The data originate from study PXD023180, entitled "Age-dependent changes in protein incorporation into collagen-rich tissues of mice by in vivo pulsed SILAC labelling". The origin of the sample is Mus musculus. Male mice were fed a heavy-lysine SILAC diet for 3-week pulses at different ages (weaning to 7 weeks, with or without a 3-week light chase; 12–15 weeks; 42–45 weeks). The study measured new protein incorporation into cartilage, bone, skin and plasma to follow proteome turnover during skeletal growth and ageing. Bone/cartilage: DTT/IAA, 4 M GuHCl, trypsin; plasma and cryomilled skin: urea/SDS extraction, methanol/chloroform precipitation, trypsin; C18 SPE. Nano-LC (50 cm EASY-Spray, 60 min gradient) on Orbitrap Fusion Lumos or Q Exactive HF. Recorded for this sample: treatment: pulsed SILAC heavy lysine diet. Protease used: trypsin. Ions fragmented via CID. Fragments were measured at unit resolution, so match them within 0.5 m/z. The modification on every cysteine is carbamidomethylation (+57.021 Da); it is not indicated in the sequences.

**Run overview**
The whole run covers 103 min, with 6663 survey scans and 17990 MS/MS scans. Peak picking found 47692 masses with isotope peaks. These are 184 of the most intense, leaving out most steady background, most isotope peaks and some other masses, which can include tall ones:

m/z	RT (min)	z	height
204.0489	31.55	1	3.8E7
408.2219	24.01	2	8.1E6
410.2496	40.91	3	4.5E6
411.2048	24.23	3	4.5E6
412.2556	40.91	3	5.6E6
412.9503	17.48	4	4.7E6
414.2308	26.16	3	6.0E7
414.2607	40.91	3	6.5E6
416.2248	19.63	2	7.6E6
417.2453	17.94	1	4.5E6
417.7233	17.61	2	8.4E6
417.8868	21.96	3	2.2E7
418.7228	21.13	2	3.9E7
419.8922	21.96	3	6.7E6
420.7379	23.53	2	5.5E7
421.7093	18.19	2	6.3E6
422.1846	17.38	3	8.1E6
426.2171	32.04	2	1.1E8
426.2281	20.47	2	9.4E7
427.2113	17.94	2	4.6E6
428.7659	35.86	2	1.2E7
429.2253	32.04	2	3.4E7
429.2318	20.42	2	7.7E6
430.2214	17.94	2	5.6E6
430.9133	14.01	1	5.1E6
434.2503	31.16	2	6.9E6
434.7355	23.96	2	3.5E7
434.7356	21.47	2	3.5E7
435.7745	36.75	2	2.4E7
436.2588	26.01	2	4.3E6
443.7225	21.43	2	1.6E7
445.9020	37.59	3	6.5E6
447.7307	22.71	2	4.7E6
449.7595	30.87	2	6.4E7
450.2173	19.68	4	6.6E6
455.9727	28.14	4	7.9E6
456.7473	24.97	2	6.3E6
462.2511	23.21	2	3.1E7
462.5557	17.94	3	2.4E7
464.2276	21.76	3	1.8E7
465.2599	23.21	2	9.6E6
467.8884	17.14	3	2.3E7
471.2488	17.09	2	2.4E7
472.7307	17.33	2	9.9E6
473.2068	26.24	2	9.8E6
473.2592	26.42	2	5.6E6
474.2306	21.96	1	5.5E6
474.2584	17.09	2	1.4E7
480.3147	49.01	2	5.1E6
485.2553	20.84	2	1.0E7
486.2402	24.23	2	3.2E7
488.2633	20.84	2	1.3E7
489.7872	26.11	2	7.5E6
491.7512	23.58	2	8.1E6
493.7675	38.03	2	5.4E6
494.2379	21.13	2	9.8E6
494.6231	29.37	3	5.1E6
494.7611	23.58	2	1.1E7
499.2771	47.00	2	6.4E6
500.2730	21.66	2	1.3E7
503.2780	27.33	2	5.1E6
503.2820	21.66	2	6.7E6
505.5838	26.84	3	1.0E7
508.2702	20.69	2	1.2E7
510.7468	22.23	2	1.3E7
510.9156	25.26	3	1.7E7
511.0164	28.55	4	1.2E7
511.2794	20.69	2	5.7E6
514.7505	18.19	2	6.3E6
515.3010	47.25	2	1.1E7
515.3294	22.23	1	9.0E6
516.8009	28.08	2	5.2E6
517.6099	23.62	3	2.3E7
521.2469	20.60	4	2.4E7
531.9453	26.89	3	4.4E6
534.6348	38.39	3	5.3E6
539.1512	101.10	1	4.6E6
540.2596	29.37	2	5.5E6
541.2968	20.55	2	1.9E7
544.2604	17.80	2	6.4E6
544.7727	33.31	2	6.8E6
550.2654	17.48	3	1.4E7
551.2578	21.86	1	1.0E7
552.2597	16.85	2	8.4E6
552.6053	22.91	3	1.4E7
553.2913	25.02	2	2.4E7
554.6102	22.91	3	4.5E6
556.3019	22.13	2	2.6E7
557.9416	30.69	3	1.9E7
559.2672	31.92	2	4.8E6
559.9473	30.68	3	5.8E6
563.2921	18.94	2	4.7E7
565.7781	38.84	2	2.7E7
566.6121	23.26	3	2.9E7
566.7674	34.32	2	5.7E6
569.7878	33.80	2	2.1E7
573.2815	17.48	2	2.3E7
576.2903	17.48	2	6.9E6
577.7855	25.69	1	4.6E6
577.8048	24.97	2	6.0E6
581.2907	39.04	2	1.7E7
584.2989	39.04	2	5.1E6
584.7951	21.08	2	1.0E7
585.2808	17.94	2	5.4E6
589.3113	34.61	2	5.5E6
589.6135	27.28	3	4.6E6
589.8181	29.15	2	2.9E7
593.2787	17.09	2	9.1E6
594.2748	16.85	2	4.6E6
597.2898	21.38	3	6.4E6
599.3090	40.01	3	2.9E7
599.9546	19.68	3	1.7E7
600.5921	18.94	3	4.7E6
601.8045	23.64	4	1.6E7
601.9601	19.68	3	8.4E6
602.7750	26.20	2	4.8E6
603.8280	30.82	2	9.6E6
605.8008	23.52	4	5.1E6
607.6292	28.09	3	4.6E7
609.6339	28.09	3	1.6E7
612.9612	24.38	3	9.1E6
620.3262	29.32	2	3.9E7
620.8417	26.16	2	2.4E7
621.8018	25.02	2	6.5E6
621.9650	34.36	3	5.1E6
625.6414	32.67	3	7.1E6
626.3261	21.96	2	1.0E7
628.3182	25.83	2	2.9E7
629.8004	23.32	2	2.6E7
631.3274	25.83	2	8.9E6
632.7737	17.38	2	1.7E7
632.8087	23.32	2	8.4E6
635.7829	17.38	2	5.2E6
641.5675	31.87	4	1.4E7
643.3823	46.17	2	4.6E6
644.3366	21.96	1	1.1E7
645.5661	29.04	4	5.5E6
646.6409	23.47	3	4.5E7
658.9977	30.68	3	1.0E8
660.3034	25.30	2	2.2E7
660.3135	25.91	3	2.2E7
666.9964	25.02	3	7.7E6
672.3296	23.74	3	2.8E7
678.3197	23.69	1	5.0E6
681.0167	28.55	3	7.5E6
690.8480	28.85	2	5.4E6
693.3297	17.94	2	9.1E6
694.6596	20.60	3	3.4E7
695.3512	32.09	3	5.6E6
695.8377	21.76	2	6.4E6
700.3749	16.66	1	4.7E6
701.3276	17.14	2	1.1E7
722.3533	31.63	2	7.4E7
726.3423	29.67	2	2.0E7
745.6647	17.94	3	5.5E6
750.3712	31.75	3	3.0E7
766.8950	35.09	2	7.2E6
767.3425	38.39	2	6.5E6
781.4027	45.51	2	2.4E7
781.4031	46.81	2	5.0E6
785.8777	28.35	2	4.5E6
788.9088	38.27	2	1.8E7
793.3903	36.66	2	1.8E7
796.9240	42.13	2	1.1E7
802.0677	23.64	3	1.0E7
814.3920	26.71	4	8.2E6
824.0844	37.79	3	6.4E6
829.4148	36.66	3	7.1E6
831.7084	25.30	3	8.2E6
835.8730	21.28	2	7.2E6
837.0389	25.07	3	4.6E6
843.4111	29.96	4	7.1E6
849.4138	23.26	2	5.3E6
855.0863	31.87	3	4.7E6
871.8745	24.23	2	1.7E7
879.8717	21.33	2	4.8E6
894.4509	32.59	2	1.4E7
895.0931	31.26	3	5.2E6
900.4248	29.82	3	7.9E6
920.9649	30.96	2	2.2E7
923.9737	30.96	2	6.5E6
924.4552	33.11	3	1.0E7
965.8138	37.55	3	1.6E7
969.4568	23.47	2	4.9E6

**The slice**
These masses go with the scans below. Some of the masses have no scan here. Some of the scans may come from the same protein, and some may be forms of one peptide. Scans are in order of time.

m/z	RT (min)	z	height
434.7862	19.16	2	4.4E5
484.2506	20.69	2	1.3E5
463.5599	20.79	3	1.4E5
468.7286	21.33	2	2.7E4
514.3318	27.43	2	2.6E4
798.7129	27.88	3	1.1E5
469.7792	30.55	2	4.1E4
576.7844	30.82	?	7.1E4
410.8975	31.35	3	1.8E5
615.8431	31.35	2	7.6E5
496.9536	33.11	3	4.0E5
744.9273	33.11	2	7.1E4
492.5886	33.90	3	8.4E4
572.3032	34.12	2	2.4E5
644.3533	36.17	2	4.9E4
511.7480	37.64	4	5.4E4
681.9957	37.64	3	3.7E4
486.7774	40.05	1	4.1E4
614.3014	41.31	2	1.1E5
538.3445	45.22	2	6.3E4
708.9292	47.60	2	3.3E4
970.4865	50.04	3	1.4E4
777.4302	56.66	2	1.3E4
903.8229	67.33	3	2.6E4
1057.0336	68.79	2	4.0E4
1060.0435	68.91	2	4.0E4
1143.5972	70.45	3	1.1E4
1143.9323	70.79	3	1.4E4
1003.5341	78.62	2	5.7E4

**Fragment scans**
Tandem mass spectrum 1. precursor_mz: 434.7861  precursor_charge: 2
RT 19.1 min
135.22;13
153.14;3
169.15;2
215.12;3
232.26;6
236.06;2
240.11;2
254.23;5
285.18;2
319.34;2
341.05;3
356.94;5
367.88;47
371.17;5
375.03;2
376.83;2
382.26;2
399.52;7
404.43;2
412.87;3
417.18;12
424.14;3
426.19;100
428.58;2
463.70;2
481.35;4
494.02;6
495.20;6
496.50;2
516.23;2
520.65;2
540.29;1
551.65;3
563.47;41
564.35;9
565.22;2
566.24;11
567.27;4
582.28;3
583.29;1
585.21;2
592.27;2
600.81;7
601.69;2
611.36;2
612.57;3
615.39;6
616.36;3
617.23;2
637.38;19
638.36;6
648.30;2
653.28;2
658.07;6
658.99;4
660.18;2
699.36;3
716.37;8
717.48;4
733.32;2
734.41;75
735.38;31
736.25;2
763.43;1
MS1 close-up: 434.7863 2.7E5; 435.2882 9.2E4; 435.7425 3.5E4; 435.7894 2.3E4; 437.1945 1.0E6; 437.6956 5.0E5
Assigned peaks: 153.14 y1 +K[Label:13C(6)], 254.23 y2 +T, 424.14 y4 +AV, 495.20 y5 +A, 566.24 y6 +A, 637.38 y7 +A, 734.41 y8 +P, 367.88 y8 2+, 232.26 b2 +K[Label:13C(6)]P, 516.23 b6, 615.39 b7 +V, 716.37 b8 +T, 135.22 y1-H2O, 236.06 y2-H2O, 215.12 b2-NH3, 285.18 b3-H2O, 699.36 b8-NH3, 417.18 a5, 426.19 parent-H2O 2+, 567.27 y6 iso1, 616.36 b7 iso1, 638.36 y7 iso1, 735.38 y8 iso1
Matches:
1. K[Label:13C(6)]PAAAAVTK[Label:13C(6)], high

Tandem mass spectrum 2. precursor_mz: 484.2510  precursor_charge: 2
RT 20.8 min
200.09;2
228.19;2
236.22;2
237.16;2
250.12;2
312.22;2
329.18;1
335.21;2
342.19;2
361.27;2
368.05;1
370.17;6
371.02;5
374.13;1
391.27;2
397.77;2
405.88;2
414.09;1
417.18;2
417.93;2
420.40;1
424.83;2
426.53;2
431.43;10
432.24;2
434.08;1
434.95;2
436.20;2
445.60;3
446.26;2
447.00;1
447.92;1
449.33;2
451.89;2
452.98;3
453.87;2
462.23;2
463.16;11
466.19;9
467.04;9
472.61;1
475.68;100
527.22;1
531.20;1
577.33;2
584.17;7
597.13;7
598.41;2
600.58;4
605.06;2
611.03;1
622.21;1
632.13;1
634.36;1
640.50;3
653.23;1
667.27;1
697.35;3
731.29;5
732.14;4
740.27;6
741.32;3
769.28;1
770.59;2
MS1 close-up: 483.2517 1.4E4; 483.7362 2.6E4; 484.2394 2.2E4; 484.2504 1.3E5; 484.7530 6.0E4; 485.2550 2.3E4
Assigned peaks: 462.23 y4, 740.27 y6 +YD, 236.22 y2-H2O, 697.35 b6-NH3, 475.68 parent-H2O 2+, 741.32 y6 iso1
Matches:
1. QVYDAHTK[Label:13C(6)], fairly high

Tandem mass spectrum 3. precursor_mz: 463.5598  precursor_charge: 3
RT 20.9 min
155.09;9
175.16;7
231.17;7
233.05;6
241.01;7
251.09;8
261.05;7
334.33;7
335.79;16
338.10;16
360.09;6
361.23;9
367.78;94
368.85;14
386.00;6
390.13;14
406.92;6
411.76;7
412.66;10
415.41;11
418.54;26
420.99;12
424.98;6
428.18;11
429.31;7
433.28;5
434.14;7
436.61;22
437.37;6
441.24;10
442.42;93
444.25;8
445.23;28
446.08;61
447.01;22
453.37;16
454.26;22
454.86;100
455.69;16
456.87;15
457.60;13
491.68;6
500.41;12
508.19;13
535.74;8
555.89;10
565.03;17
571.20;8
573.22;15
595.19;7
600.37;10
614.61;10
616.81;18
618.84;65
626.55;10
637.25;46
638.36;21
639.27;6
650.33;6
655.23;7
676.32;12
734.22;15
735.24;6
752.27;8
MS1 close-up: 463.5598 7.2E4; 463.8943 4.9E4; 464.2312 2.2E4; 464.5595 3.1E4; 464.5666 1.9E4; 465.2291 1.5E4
Assigned peaks: 175.16 y1 +R, 361.23 y3 +VS, 508.19 y4 +M[Oxidation], 637.25 y5 +E, 734.22 y6 +P, 367.78 y6 2+, 436.61 y7 2+ +H, 500.41 y8 2+ +K, 565.03 y9 2+ +E, 261.05 b2 +M[Oxidation]L, 390.13 b3 +E, 655.23 b5 +KH, 752.27 b6 +P, 441.24 b7 2+ +E, 233.05 a2, 457.60 parent-H2O 3+, 638.36 y5 iso1, 735.24 y6 iso1
Matches:
1. M[Oxidation]LEKHPEM[Oxidation]VSR, high

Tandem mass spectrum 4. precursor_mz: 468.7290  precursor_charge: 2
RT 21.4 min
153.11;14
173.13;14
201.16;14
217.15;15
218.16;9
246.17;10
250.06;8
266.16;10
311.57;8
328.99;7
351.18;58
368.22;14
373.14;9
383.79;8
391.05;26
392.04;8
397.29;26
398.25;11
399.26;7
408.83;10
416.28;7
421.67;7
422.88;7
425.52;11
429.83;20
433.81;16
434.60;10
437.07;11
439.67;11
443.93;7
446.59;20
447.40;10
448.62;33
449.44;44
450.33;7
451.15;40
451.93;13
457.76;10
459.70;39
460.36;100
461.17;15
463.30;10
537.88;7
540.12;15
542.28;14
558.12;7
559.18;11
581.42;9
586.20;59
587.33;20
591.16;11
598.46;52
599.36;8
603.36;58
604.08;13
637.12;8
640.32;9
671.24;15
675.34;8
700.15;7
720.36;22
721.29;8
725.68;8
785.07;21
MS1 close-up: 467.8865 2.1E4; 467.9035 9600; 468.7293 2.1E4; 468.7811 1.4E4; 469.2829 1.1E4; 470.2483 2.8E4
Assigned peaks: 153.11 y1 +K[Label:13C(6)], 397.29 y3 +PF, 720.36 y6 +EGH, 217.15 b2 +SE, 540.12 b5 +EGH, 637.12 b6 +P, 416.28 y7-H2O 2+, 459.70 parent-H2O 2+, 721.29 y6 iso1
Matches:
1. SEEGHPFK[Label:13C(6)], high

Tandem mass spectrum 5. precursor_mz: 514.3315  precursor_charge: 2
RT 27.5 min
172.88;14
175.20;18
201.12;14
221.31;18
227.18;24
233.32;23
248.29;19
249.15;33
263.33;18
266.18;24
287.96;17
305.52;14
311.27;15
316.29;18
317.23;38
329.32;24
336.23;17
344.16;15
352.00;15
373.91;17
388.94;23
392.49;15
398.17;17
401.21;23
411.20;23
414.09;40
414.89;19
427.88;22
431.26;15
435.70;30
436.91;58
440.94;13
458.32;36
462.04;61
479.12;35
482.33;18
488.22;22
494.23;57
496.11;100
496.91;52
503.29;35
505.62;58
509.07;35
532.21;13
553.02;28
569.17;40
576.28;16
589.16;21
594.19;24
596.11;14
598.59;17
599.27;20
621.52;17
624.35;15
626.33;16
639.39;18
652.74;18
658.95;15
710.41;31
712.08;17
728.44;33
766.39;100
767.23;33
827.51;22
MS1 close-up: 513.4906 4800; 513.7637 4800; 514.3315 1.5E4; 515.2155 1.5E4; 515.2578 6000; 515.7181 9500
Assigned peaks: 233.32 y4 2+, 599.27 y5 +K[Label:13C(6)], 728.44 y6 +E, 827.51 y7 +V, 201.12 b2 +SI, 411.20 b4-H2O, 505.62 parent-H2O 2+
Matches:
1. SIVEK[Label:13C(6)]IQAK[Label:13C(6)], fairly high

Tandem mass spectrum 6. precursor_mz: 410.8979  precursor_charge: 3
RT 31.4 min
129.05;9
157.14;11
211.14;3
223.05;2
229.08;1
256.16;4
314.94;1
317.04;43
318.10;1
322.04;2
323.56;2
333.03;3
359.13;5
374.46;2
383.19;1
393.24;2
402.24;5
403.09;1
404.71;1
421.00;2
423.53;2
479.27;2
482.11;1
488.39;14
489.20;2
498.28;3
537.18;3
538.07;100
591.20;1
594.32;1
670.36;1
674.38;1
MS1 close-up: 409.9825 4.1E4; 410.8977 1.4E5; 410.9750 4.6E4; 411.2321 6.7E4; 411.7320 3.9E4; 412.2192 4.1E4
Assigned peaks: 488.39 y8 2+, 538.07 y9 2+ +V, 359.13 y9 3+, 157.14 b2 +GV, 256.16 b3 +V, 129.05 a2
Matches:
1. GVVEVTHDLQK[Label:13C(6)], high

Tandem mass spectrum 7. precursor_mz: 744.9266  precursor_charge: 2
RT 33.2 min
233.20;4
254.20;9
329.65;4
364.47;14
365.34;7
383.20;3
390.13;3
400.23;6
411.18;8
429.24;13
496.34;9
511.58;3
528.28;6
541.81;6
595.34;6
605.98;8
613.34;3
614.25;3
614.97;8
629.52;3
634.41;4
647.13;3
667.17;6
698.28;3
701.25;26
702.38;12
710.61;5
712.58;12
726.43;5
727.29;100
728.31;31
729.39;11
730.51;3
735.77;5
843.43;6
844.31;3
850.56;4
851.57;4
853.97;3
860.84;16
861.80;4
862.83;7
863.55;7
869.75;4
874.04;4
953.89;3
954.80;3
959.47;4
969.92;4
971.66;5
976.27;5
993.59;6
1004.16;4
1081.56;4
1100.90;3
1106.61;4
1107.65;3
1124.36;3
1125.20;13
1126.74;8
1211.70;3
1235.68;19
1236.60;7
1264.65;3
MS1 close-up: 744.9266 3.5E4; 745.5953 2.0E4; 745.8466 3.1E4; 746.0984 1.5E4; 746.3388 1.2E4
Assigned peaks: 254.20 y2 +TK[Label:13C(6)], 383.20 y3 +E, 496.34 y4 +L, 595.34 y5 +V, 843.43 y7 +NK[Label:13C(6)], 971.66 y8 +Q, 614.97 y10 2+ +EQ, 390.13 b3 +FLE, 993.59 b8, 1106.61 b9 +L, 1235.68 b10 +E, 1081.56 y9-H2O, 1211.70 y10-NH3, 233.20 a2, 844.31 y7 iso1, 1107.65 b9 iso1, 1236.60 b10 iso1
Matches:
1. FLEQQNK[Label:13C(6)]VLETK[Label:13C(6)], high

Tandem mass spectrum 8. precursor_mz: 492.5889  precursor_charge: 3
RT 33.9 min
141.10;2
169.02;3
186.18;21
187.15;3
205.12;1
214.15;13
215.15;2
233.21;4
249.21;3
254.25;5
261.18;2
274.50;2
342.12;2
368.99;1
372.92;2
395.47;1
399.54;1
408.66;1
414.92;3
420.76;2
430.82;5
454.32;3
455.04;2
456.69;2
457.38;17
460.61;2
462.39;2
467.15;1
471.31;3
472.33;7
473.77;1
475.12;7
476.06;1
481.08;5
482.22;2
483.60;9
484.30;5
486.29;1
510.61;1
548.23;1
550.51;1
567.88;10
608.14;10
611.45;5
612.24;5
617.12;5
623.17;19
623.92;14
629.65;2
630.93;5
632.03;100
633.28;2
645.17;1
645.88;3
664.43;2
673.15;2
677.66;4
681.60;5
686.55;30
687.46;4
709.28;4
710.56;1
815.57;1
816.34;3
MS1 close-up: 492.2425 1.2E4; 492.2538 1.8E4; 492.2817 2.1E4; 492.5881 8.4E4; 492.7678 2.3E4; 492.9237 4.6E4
Assigned peaks: 567.88 y9 2+, 632.03 y10 2+ +Q, 681.60 y11 2+ +V, 214.15 b2 +NV, 342.12 b3 +Q, 457.38 b4 +D, 249.21 y2-H2O, 186.18 a2, 623.17 y10-H2O 2+ or y10-NH3 2+
Matches:
1. NVQDNLEDFK[Label:13C(6)]NK[Label:13C(6)], very low

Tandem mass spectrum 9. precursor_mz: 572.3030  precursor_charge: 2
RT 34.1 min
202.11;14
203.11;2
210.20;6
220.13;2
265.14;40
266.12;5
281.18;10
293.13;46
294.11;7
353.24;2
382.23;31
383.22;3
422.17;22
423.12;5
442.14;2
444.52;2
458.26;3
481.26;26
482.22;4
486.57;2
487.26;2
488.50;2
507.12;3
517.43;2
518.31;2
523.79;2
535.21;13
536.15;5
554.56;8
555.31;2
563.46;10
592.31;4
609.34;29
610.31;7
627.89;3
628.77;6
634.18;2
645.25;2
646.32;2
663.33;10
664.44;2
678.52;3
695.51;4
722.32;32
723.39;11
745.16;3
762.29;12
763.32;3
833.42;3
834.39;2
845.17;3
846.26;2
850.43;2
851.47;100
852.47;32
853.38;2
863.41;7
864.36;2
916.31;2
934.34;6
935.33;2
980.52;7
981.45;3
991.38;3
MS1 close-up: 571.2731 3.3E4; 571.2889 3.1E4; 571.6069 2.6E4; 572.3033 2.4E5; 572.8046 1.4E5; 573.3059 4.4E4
Assigned peaks: 210.20 y2 +GK[Label:13C(6)], 281.18 y3 +A, 382.23 y4 +T, 481.26 y5 +V, 609.34 y6 +Q, 722.32 y7 +L, 851.47 y8 +E, 980.52 y9 +E, 293.13 b2 +YE, 422.17 b3 +E, 535.21 b4 +L, 663.33 b5 +Q, 762.29 b6 +V, 863.41 b7 +T, 934.34 b8 +A, 991.38 b9 +G, 592.31 y6-NH3, 833.42 y8-H2O, 645.25 b5-H2O, 265.14 a2, 563.46 parent-H2O 2+, 383.22 y4 iso1, 423.12 b3 iso1, 482.22 y5 iso1, 536.15 b4 iso1, 610.31 y6 iso1, 664.44 b5 iso1, 723.39 y7 iso1, 763.32 b6 iso1, 852.47 y8 iso1, 864.36 b7 iso1, 935.33 b8 iso1, 981.45 y9 iso1
Matches:
1. YEELQVTAGK[Label:13C(6)], high

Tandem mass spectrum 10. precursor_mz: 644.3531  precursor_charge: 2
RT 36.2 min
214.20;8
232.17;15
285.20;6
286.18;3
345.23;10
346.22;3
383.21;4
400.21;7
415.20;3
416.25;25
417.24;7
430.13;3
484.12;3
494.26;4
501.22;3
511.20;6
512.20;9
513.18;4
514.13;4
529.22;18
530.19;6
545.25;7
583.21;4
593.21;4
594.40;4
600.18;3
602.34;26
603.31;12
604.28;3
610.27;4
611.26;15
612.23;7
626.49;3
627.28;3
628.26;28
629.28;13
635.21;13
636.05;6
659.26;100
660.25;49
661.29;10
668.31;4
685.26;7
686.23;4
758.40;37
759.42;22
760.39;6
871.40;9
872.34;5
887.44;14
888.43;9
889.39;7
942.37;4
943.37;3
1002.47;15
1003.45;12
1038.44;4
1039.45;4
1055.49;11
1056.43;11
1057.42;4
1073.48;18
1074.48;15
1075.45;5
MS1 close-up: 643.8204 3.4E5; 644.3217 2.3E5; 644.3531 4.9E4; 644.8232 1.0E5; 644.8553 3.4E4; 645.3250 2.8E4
Assigned peaks: no assignments
Matches: no peptide assigned

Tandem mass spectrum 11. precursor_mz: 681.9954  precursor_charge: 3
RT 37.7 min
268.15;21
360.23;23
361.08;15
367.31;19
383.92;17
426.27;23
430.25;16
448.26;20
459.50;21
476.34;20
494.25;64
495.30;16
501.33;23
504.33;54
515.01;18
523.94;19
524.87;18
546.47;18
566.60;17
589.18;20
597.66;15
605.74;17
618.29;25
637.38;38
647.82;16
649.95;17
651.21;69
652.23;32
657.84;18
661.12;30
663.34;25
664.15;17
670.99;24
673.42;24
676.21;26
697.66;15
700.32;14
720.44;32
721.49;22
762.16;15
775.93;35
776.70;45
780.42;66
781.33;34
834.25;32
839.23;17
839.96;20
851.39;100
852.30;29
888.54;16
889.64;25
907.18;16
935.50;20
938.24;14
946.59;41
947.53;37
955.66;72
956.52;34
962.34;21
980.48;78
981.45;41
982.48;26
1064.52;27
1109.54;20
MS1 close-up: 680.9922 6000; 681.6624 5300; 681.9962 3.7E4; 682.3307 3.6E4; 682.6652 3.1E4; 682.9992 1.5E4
Assigned peaks: 268.15 y2 +DK[Label:13C(6)], 367.31 y3 +V, 504.33 y4 +H, 651.21 y5 +F, 780.42 y6 +E, 851.39 y7 +A, 426.27 y7 2+, 980.48 y8 +E, 1109.54 y9 +E, 605.74 y10 2+ +T, 775.93 y13 2+ +PEN, 907.18 y15 2+ +FD, 955.66 y16 2+ +P, 637.38 y16 3+, 494.25 b4, 720.44 b6 +PE, 935.50 b8 +NT, 1064.52 b9 +E, 697.66 b12 2+ +EAE, 946.59 b16 2+, 523.94 b9-H2O 2+, 676.21 parent-H2O 3+, 495.30 b4 iso1, 652.23 y5 iso1, 781.33 y6 iso1, 852.30 y7 iso1, 981.45 y8 iso1
Matches:
1. K[Label:13C(6)]PFDPENTEEAEFHVDK[Label:13C(6)], high

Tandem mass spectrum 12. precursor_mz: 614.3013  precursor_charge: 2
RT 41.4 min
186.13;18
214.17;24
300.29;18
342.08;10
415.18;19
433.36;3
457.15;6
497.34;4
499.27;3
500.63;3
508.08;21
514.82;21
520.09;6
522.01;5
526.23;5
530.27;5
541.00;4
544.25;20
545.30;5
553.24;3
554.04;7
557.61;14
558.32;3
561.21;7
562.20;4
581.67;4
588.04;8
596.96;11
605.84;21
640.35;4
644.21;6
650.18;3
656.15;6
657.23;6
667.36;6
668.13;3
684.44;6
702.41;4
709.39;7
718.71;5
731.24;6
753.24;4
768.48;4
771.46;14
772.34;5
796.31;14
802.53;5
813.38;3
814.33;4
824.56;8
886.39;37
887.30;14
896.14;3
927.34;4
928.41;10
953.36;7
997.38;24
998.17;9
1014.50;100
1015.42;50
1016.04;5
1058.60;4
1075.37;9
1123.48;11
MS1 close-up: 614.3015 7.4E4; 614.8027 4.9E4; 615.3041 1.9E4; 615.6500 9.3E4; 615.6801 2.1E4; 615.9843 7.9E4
Assigned peaks: 300.29 y2 +FK[Label:13C(6)], 415.18 y3 +D, 544.25 y4 +E, 771.46 y6 +NL, 886.39 y7 +D, 1014.50 y8 +Q, 508.08 y8 2+, 557.61 y9 2+ +V, 214.17 b2 +NV, 342.08 b3 +Q, 457.15 b4 +D, 684.44 b6 +NL, 813.38 b7 +E, 928.41 b8 +D, 1075.37 b9 +F, 526.23 y4-H2O, 640.35 y5-NH3, 997.38 y8-NH3, 553.24 b5-H2O, 667.36 b6-NH3, 796.31 b7-NH3, 186.13 a2, 545.30 y4 iso1, 772.34 y6 iso1, 887.30 y7 iso1, 1015.42 y8 iso1
Matches:
1. NVQDNLEDFK[Label:13C(6)], high

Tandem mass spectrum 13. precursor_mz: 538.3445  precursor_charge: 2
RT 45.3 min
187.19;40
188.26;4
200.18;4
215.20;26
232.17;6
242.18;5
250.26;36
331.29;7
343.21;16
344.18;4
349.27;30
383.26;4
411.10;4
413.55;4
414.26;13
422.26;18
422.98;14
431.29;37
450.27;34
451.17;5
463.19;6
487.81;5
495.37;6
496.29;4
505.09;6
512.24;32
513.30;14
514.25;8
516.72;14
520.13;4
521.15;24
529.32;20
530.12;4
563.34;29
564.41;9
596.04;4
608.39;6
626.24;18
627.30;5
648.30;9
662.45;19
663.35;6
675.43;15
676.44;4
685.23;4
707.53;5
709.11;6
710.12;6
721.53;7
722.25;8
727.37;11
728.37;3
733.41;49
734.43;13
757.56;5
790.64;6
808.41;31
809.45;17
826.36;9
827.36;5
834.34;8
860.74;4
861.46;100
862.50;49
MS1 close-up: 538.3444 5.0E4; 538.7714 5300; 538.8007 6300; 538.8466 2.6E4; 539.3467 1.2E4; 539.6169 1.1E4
Assigned peaks: 250.26 y2 +PK[Label:13C(6)], 349.27 y3 +V, 450.27 y4 +T, 563.34 y5 +L, 662.45 y6 +V, 733.41 y7 +A, 861.46 y8 +Q, 431.29 y8 2+, 487.81 y9 2+ +I, 215.20 b2 +TI, 343.21 b3 +Q, 414.26 b4 +A, 626.24 b6 +VL, 727.37 b7 +T, 826.36 b8 +V, 232.17 y2-H2O, 331.29 y3-H2O, 422.26 y8-H2O 2+, 495.37 b5-H2O, 608.39 b6-H2O, 808.41 b8-H2O, 187.19 a2, 529.32 parent-H2O 2+, 451.17 y4 iso1, 564.41 y5 iso1, 627.30 b6 iso1, 663.35 y6 iso1, 728.37 b7 iso1, 734.43 y7 iso1, 827.36 b8 iso1, 862.50 y8 iso1
Matches:
1. TIQAVLTVPK[Label:13C(6)], high

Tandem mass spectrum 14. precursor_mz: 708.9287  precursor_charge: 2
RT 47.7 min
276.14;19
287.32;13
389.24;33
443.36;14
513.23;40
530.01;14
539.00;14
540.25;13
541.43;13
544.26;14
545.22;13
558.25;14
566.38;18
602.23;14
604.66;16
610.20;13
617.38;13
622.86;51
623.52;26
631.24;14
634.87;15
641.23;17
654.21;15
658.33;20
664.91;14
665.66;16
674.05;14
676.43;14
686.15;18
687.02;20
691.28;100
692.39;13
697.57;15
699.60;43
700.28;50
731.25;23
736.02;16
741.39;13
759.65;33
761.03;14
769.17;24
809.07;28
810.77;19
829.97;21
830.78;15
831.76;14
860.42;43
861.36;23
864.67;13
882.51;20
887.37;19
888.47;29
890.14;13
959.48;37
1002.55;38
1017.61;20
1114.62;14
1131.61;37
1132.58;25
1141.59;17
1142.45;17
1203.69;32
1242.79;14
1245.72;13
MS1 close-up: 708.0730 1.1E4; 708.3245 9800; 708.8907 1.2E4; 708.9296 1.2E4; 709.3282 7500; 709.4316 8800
Assigned peaks: 287.32 y2 +K[Label:13C(6)]K[Label:13C(6)], 513.23 y4 +LL, 759.65 y6 +FV, 888.47 y7 +E, 1002.55 y8 +N, 1131.61 y9 +E, 566.38 y9 2+, 622.86 y10 2+ +L, 658.33 b6, 1017.61 b9 +FVL, 1114.62 y9-NH3, 641.23 b6-NH3, 887.37 b8-NH3, 700.28 parent-H2O 2+, 1132.58 y9 iso1
Matches:
1. TALENEFVLLK[Label:13C(6)]K[Label:13C(6)], high

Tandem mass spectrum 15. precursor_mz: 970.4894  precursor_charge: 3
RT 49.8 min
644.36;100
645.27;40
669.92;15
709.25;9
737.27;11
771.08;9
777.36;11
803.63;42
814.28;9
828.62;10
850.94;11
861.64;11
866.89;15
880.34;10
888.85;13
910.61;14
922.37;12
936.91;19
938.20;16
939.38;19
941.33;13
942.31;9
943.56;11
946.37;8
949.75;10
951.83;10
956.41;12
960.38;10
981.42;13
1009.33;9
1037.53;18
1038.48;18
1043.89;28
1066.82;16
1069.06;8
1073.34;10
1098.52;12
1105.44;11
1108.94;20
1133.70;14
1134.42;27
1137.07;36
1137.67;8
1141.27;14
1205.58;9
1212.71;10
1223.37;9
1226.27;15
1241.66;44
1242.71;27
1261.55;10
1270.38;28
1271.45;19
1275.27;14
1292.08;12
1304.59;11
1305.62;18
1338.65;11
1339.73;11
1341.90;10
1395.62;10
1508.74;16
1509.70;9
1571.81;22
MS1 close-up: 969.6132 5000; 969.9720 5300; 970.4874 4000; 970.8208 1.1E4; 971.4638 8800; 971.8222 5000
Assigned peaks: 644.36 y6, 1241.66 y12, 1338.65 y13 +P, 669.92 y13 2+, 1395.62 y14 +G, 1508.74 y15 +P[Oxidation], 803.63 y16 2+ +P, 936.91 y19 2+ +PP[Oxidation]G, 1270.38 y26 2+, 1037.53 b11, 1304.59 b14 +PP[Oxidation]G, 1571.81 b17 +PP[Oxidation]G, 1133.70 b24 2+, 1275.27 b27 2+ +P[Oxidation]GI, 645.27 y6 iso1, 1242.71 y12 iso1, 1509.70 y15 iso1
Matches:
1. VGDVGPLGERGPP[Oxidation]GPP[Oxidation]GPP[Oxidation]GEQGLP[Oxidation]GIEGR, very low

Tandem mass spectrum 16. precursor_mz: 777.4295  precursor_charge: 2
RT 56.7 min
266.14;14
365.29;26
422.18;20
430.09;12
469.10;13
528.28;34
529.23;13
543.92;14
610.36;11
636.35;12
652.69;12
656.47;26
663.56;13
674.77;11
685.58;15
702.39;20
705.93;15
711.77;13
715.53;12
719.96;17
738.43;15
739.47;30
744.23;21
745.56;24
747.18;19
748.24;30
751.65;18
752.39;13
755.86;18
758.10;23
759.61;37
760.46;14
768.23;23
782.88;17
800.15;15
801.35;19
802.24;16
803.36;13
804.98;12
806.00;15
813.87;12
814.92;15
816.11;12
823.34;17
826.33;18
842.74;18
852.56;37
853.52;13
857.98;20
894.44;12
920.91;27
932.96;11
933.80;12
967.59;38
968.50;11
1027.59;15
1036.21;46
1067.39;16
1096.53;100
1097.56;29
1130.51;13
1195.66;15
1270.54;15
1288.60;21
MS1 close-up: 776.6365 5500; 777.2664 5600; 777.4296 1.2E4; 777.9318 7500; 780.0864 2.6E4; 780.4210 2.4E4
Assigned peaks: 266.14 y2 +LK[Label:13C(6)], 365.29 y3 +V, 528.28 y4 +Y, 738.43 y6 +PL, 852.56 y7 +N, 967.59 y8 +D, 1096.53 y9 +E, 1195.66 y10 +V, 702.39 b7, 1288.60 b12, 1270.54 b12-H2O, 529.23 y4 iso1, 853.52 y7 iso1, 968.50 y8 iso1, 1097.56 y9 iso1
Matches:
1. IGSTVEDNPLYVLK[Label:13C(6)], high

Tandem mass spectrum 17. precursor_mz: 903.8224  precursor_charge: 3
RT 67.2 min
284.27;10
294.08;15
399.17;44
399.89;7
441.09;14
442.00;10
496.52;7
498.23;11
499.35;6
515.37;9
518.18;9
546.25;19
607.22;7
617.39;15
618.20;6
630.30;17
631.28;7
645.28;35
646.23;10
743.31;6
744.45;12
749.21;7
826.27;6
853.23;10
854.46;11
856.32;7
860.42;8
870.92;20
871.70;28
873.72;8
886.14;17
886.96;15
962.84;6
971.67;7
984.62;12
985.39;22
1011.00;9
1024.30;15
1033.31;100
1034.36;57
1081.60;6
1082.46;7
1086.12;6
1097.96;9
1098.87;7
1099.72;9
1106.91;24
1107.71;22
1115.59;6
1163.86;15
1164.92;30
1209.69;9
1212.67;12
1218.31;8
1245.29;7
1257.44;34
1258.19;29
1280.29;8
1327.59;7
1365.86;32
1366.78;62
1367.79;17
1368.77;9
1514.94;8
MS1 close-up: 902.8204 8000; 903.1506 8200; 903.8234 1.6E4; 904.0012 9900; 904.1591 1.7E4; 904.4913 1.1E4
Assigned peaks: 496.52 y4, 743.31 y6 +K[Label:13C(6)]I, 971.67 y8 +NN, 1099.72 y9 +Q, 1212.67 y10 +L, 1327.59 y11 +D, 1033.31 y18 2+, 1106.91 y19 2+ +F, 1257.44 y21 2+ +WD, 870.92 y22 3+ +P, 498.23 b4, 645.28 b5 +F, 1081.60 y9-H2O, 1024.30 y18-H2O 2+, 617.39 a5, 646.23 b5 iso1
Matches:
1. VPWDFPPDTTLLDLQNNK[Label:13C(6)]ITEIK[Label:13C(6)], high

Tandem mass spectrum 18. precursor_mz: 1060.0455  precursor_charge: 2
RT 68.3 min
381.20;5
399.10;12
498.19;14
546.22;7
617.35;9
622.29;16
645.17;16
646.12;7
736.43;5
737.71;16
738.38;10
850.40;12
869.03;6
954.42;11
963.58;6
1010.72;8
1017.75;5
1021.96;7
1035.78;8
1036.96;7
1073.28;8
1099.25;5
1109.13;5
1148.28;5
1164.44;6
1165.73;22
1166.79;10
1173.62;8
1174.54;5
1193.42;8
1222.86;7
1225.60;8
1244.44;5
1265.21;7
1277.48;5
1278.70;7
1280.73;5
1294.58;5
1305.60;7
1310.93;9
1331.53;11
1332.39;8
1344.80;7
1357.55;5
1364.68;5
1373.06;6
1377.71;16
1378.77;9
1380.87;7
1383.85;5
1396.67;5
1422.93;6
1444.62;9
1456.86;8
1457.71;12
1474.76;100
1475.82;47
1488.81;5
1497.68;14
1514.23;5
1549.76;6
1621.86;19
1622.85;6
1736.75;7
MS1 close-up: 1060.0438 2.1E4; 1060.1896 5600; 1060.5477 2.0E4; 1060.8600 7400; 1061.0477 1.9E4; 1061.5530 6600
Relative to scan 17, this peptide measures about 590.37 Da lighter. Recurring here: scan 17's b4 and b5. Moved by the same mass, divided by the ion's charge: scan 17's y8 to 381.20 (y3 here), y10 to 622.29 (y5 here), y18 2+ to 737.71 (y13 2+ here).
Assigned peaks: 381.20 y3 +NNK[Label:13C(6)], 622.29 y5 +LQ, 850.40 y7 +LD, 963.58 y8 +L, 1165.73 y10 +TT, 1280.73 y11 +D, 1377.71 y12 +P, 1474.76 y13 +P, 737.71 y13 2+, 1621.86 y14 +F, 1736.75 y15 +D, 869.03 y15 2+, 1010.72 y17 2+ +PW, 498.19 b4, 645.17 b5 +F, 954.42 b8 +PPD, 1497.68 b13, 1456.86 y13-H2O, 1457.71 y13-NH3, 1364.68 b12-H2O, 617.35 a5, 646.12 b5 iso1, 1166.79 y10 iso1, 1378.77 y12 iso1, 1475.82 y13 iso1, 1622.85 y14 iso1
Matches:
1. VPWDFPPDTTLLDLQNNK[Label:13C(6)], high

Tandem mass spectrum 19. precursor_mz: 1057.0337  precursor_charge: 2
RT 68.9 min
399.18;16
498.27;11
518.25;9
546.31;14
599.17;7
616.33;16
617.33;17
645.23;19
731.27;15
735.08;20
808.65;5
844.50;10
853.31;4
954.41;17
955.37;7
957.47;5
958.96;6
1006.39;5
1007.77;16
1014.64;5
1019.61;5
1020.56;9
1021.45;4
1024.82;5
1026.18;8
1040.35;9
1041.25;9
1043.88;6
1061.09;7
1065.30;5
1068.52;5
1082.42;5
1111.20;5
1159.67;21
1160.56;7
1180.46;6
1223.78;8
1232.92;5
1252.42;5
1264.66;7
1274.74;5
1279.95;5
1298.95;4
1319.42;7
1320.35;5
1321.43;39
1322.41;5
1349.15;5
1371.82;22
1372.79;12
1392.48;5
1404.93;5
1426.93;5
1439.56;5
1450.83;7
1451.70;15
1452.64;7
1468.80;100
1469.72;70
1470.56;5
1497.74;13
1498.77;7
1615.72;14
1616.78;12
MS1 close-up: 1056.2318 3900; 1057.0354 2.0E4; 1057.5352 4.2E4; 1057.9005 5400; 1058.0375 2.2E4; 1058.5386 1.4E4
Relative to scan 18, the neutral mass is about 6.02 Da lighter. Shared peaks include scan 18's b4, b5, b8 and b13. Shifted by that mass: scan 18's y5 to 616.33, y7 to 844.50, y8 to 957.47, y10 to 1159.67, y11 to 1274.74.
Assigned peaks: 616.33 y5, 731.27 y6 +D, 844.50 y7 +L, 957.47 y8 +L, 1159.67 y10 +TT, 1274.74 y11 +D, 1371.82 y12 +P, 1468.80 y13 +P, 735.08 y13 2+, 1615.72 y14 +F, 808.65 y14 2+, 958.96 y16 2+ +WD, 1007.77 y17 2+ +P, 498.27 b4, 645.23 b5 +F, 954.41 b8 +PPD, 1497.74 b13, 1450.83 y13-H2O, 1451.70 y13-NH3, 617.33 a5, 955.37 b8 iso1, 1160.56 y10 iso1, 1372.79 y12 iso1, 1452.64 y13-NH3 iso1, 1469.72 y13 iso1, 1498.77 b13 iso1, 1616.78 y14 iso1
Matches:
1. VPWDFPPDTTLLDLQNNK, high

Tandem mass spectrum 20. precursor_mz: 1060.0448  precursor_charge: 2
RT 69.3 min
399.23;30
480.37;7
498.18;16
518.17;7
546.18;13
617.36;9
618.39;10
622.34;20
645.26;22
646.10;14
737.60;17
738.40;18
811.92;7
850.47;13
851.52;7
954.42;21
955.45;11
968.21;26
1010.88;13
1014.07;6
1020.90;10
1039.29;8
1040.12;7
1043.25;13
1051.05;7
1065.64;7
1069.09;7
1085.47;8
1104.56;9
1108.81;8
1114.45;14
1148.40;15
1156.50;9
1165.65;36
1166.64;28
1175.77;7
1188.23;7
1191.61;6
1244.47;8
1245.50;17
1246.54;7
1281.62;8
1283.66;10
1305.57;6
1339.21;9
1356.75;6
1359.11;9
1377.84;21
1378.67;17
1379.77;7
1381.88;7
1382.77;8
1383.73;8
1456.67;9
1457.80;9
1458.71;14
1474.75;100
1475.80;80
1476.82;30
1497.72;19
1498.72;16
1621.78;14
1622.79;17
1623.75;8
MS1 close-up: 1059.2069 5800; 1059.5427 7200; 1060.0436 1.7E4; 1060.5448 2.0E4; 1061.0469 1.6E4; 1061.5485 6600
Same precursor as scan 18. Recurring here: scan 18's b8, b13, y5, y7, y10, y12, y13 and y14.
Assigned peaks: 622.34 y5, 850.47 y7 +LD, 1165.65 y10 +TTL, 1377.84 y12 +PD, 1474.75 y13 +P, 1621.78 y14 +F, 811.92 y14 2+, 498.18 b4, 645.26 b5 +F, 954.42 b8 +PPD, 1156.50 b10 +TT, 1382.77 b12 +LL, 1497.72 b13 +D, 480.37 b4-H2O, 617.36 a5, 1051.05 parent-H2O 2+, 851.52 y7 iso1, 955.45 b8 iso1, 1166.64 y10 iso1, 1378.67 y12 iso1, 1383.73 b12 iso1, 1475.80 y13 iso1, 1498.72 b13 iso1, 1622.79 y14 iso1
Matches:
1. VPWDFPPDTTLLDLQNNK[Label:13C(6)], high

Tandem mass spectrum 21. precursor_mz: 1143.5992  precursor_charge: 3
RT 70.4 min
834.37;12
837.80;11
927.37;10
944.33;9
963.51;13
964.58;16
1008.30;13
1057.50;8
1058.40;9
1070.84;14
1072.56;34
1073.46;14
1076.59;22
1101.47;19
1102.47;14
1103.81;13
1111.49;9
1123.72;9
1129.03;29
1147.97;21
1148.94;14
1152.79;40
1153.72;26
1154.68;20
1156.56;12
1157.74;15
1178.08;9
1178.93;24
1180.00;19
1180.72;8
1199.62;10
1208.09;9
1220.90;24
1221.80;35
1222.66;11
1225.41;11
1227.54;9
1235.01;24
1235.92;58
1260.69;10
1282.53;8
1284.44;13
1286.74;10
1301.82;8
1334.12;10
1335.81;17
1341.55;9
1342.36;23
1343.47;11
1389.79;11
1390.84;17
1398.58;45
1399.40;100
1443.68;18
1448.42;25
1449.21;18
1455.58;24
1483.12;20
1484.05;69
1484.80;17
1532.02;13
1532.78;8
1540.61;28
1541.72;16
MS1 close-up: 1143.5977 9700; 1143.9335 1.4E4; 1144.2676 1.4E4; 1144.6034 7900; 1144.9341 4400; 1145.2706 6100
Assigned peaks: 834.37 y8, 963.51 y9 +E, 1076.59 y10 +I, 1178.08 y23 2+, 1235.01 y24 2+ +L, 1284.44 y25 2+ +V, 1341.55 y26 2+ +N, 1398.58 y27 2+ +N, 1540.61 y30 2+ +NGL, 1286.74 b12, 927.37 b18 2+, 1057.50 b10-NH3, 1156.56 b11-NH3
Matches:
1. SDFNGLNNVLVIELGGNPLKNSGIENGAFQGLK, fairly high

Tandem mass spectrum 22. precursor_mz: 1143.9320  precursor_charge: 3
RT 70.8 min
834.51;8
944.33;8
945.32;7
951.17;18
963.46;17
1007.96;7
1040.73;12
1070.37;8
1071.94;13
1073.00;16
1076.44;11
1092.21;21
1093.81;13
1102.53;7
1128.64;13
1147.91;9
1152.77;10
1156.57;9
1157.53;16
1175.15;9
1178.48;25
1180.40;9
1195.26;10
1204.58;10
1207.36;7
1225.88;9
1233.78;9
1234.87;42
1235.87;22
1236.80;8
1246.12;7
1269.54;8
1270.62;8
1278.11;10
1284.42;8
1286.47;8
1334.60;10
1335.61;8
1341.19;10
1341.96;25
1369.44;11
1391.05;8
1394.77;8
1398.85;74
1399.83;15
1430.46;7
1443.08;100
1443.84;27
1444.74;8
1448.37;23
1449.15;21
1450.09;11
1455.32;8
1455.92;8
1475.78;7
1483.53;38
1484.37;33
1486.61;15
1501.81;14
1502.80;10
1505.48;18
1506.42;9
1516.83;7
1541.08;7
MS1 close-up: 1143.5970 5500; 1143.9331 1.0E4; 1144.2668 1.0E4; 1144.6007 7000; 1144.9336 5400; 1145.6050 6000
Assigned peaks: 834.51 y8, 963.46 y9 +E, 1076.44 y10 +I, 1334.60 y13 +NSG, 951.17 y19 2+, 1071.94 y21 2+ +EL, 1128.64 y22 2+ +I, 1178.48 y23 2+ +V, 1234.87 y24 2+ +L, 1284.42 y25 2+ +V, 1341.19 y26 2+ +N, 1398.85 y27 2+ +N[Deamidated], 1455.32 y28 2+ +L, 1483.53 y29 2+ +G, 1541.08 y30 2+ +N, 944.33 b9-H2O, 1156.57 b11-H2O, 1157.53 b11-NH3, 1335.61 y13 iso1
Matches:
1. SDFNGLN[Deamidated]NVLVIELGGNPLKNSGIENGAFQGLK, very low
2. SDFNGLNN[Deamidated]VLVIELGGNPLKNSGIENGAFQGLK, very low
3. SDFN[Deamidated]GLNNVLVIELGGNPLKNSGIENGAFQGLK, very low
4. SDFNGLNNVLVIELGGNPLKNSGIENGAFQGLK as its M+1 isotope, very low

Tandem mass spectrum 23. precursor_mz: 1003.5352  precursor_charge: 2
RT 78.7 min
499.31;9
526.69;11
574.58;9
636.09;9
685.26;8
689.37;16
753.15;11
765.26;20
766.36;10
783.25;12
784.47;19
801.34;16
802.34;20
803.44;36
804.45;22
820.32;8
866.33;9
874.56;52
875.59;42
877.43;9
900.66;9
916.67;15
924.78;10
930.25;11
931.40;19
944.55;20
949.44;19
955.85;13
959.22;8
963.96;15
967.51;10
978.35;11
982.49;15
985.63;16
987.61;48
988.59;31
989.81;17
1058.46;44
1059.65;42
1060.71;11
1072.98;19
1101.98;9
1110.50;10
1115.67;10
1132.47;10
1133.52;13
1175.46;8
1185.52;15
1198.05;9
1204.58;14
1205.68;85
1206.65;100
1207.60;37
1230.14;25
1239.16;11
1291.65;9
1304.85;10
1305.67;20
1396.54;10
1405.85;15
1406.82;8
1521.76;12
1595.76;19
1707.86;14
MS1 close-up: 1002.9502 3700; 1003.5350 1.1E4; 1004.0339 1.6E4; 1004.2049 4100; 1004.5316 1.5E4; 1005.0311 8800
Assigned peaks: 689.37 y5, 803.44 y6 +N, 874.56 y7 +A, 987.61 y8 +L, 1058.46 y9 +A, 1205.68 y10 +F, 1304.85 y11 +V, 1405.85 y12 +T, 801.34 b7, 1132.47 b10 +FAL, 685.26 b6-NH3, 783.25 b7-H2O, 931.40 b8-NH3, 1185.52 b11-H2O, 804.45 y6 iso1, 988.59 y8 iso1, 1406.82 y12 iso1
Matches:
1. ELDQDTVFALANYILFK[Label:13C(6)], high

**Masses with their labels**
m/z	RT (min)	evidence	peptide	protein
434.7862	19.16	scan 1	K[Label:13C(6)]PAAAAVTK[Label:13C(6)]	H1-2
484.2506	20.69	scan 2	QVYDAHTK[Label:13C(6)]	Cav1
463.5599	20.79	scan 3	M[Oxidation]LEKHPEM[Oxidation]VSR	Cpa3
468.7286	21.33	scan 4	SEEGHPFK[Label:13C(6)]	Rtn3
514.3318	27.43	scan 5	SIVEK[Label:13C(6)]IQAK[Label:13C(6)]	Rtn3
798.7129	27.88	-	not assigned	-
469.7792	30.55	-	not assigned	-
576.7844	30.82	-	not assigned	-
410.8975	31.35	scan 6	GVVEVTHDLQK[Label:13C(6)]	Serpinh1
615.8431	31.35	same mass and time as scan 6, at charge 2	GVVEVTHDLQK[Label:13C(6)]	Serpinh1
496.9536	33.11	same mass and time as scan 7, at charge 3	FLEQQNK[Label:13C(6)]VLETK[Label:13C(6)]	Krt79 (or a close relative)
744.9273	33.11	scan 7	FLEQQNK[Label:13C(6)]VLETK[Label:13C(6)]	Krt79 (or a close relative)
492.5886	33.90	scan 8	NVQDNLEDFK[Label:13C(6)]NK[Label:13C(6)] (only a guess)	Krt79 (or a close relative), if the peptide is right
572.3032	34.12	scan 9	YEELQVTAGK[Label:13C(6)]	Krt79 (or a close relative)
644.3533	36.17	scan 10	not assigned	-
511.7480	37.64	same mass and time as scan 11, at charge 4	K[Label:13C(6)]PFDPENTEEAEFHVDK[Label:13C(6)]	Serpina1b
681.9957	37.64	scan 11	K[Label:13C(6)]PFDPENTEEAEFHVDK[Label:13C(6)]	Serpina1b
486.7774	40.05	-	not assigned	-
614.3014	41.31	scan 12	NVQDNLEDFK[Label:13C(6)]	Krt79 (or a close relative)
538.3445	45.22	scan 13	TIQAVLTVPK[Label:13C(6)]	Serpinf1
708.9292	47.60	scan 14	TALENEFVLLK[Label:13C(6)]K[Label:13C(6)]	Krt79 (or a close relative)
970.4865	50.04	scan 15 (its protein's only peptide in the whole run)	VGDVGPLGERGPP[Oxidation]GPP[Oxidation]GPP[Oxidation]GEQGLP[Oxidation]GIEGR (only a guess)	Col5a3, if the peptide is right (rests on one peptide)
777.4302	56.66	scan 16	IGSTVEDNPLYVLK[Label:13C(6)]	Cpa3
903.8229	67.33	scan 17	VPWDFPPDTTLLDLQNNK[Label:13C(6)]ITEIK[Label:13C(6)]	Dcn
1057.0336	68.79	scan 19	VPWDFPPDTTLLDLQNNK	Dcn
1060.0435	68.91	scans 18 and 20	VPWDFPPDTTLLDLQNNK[Label:13C(6)]	Dcn
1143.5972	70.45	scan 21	SDFNGLNNVLVIELGGNPLKNSGIENGAFQGLK	Dcn
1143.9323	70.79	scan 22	SDFNGLN[Deamidated]NVLVIELGGNPLKNSGIENGAFQGLK (modification uncertain)	Dcn
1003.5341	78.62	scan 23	ELDQDTVFALANYILFK[Label:13C(6)]	Serpina1b

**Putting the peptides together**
- Scans 3 and 16: 2 peptides of Mast cell carboxypeptidase A (Cpa3, P15089). These scans cover residues 132-142 and 145-158 of its 417 residues.
- Scans 4 and 5: 2 peptides of Reticulon-3 (Rtn3, Q9ES97). These scans cover residues 838-845 and 946-954 of its 964 residues.
- Scans 7, 9, 12 and 14: 4 peptides of Keratin, type II cytoskeletal 79 (Krt79, Q8VED5). These scans cover residues 159-170, 218-227, 238-249 and 337-346 of its 531 residues. 1 of the peptides could also come from a close relative. Scan 8 may belong here too.
- Scans 11 and 23: 2 peptides of Alpha-1-antitrypsin 1-2 (Serpina1b, P22599). These scans cover residues 193-209 and 214-230 of its 413 residues.
- Scans 17, 18, 19, 20, 21 and 22: 3 peptides of Decorin (Dcn, P28654). These scans cover residues 70-92 and 163-195 of its 354 residues.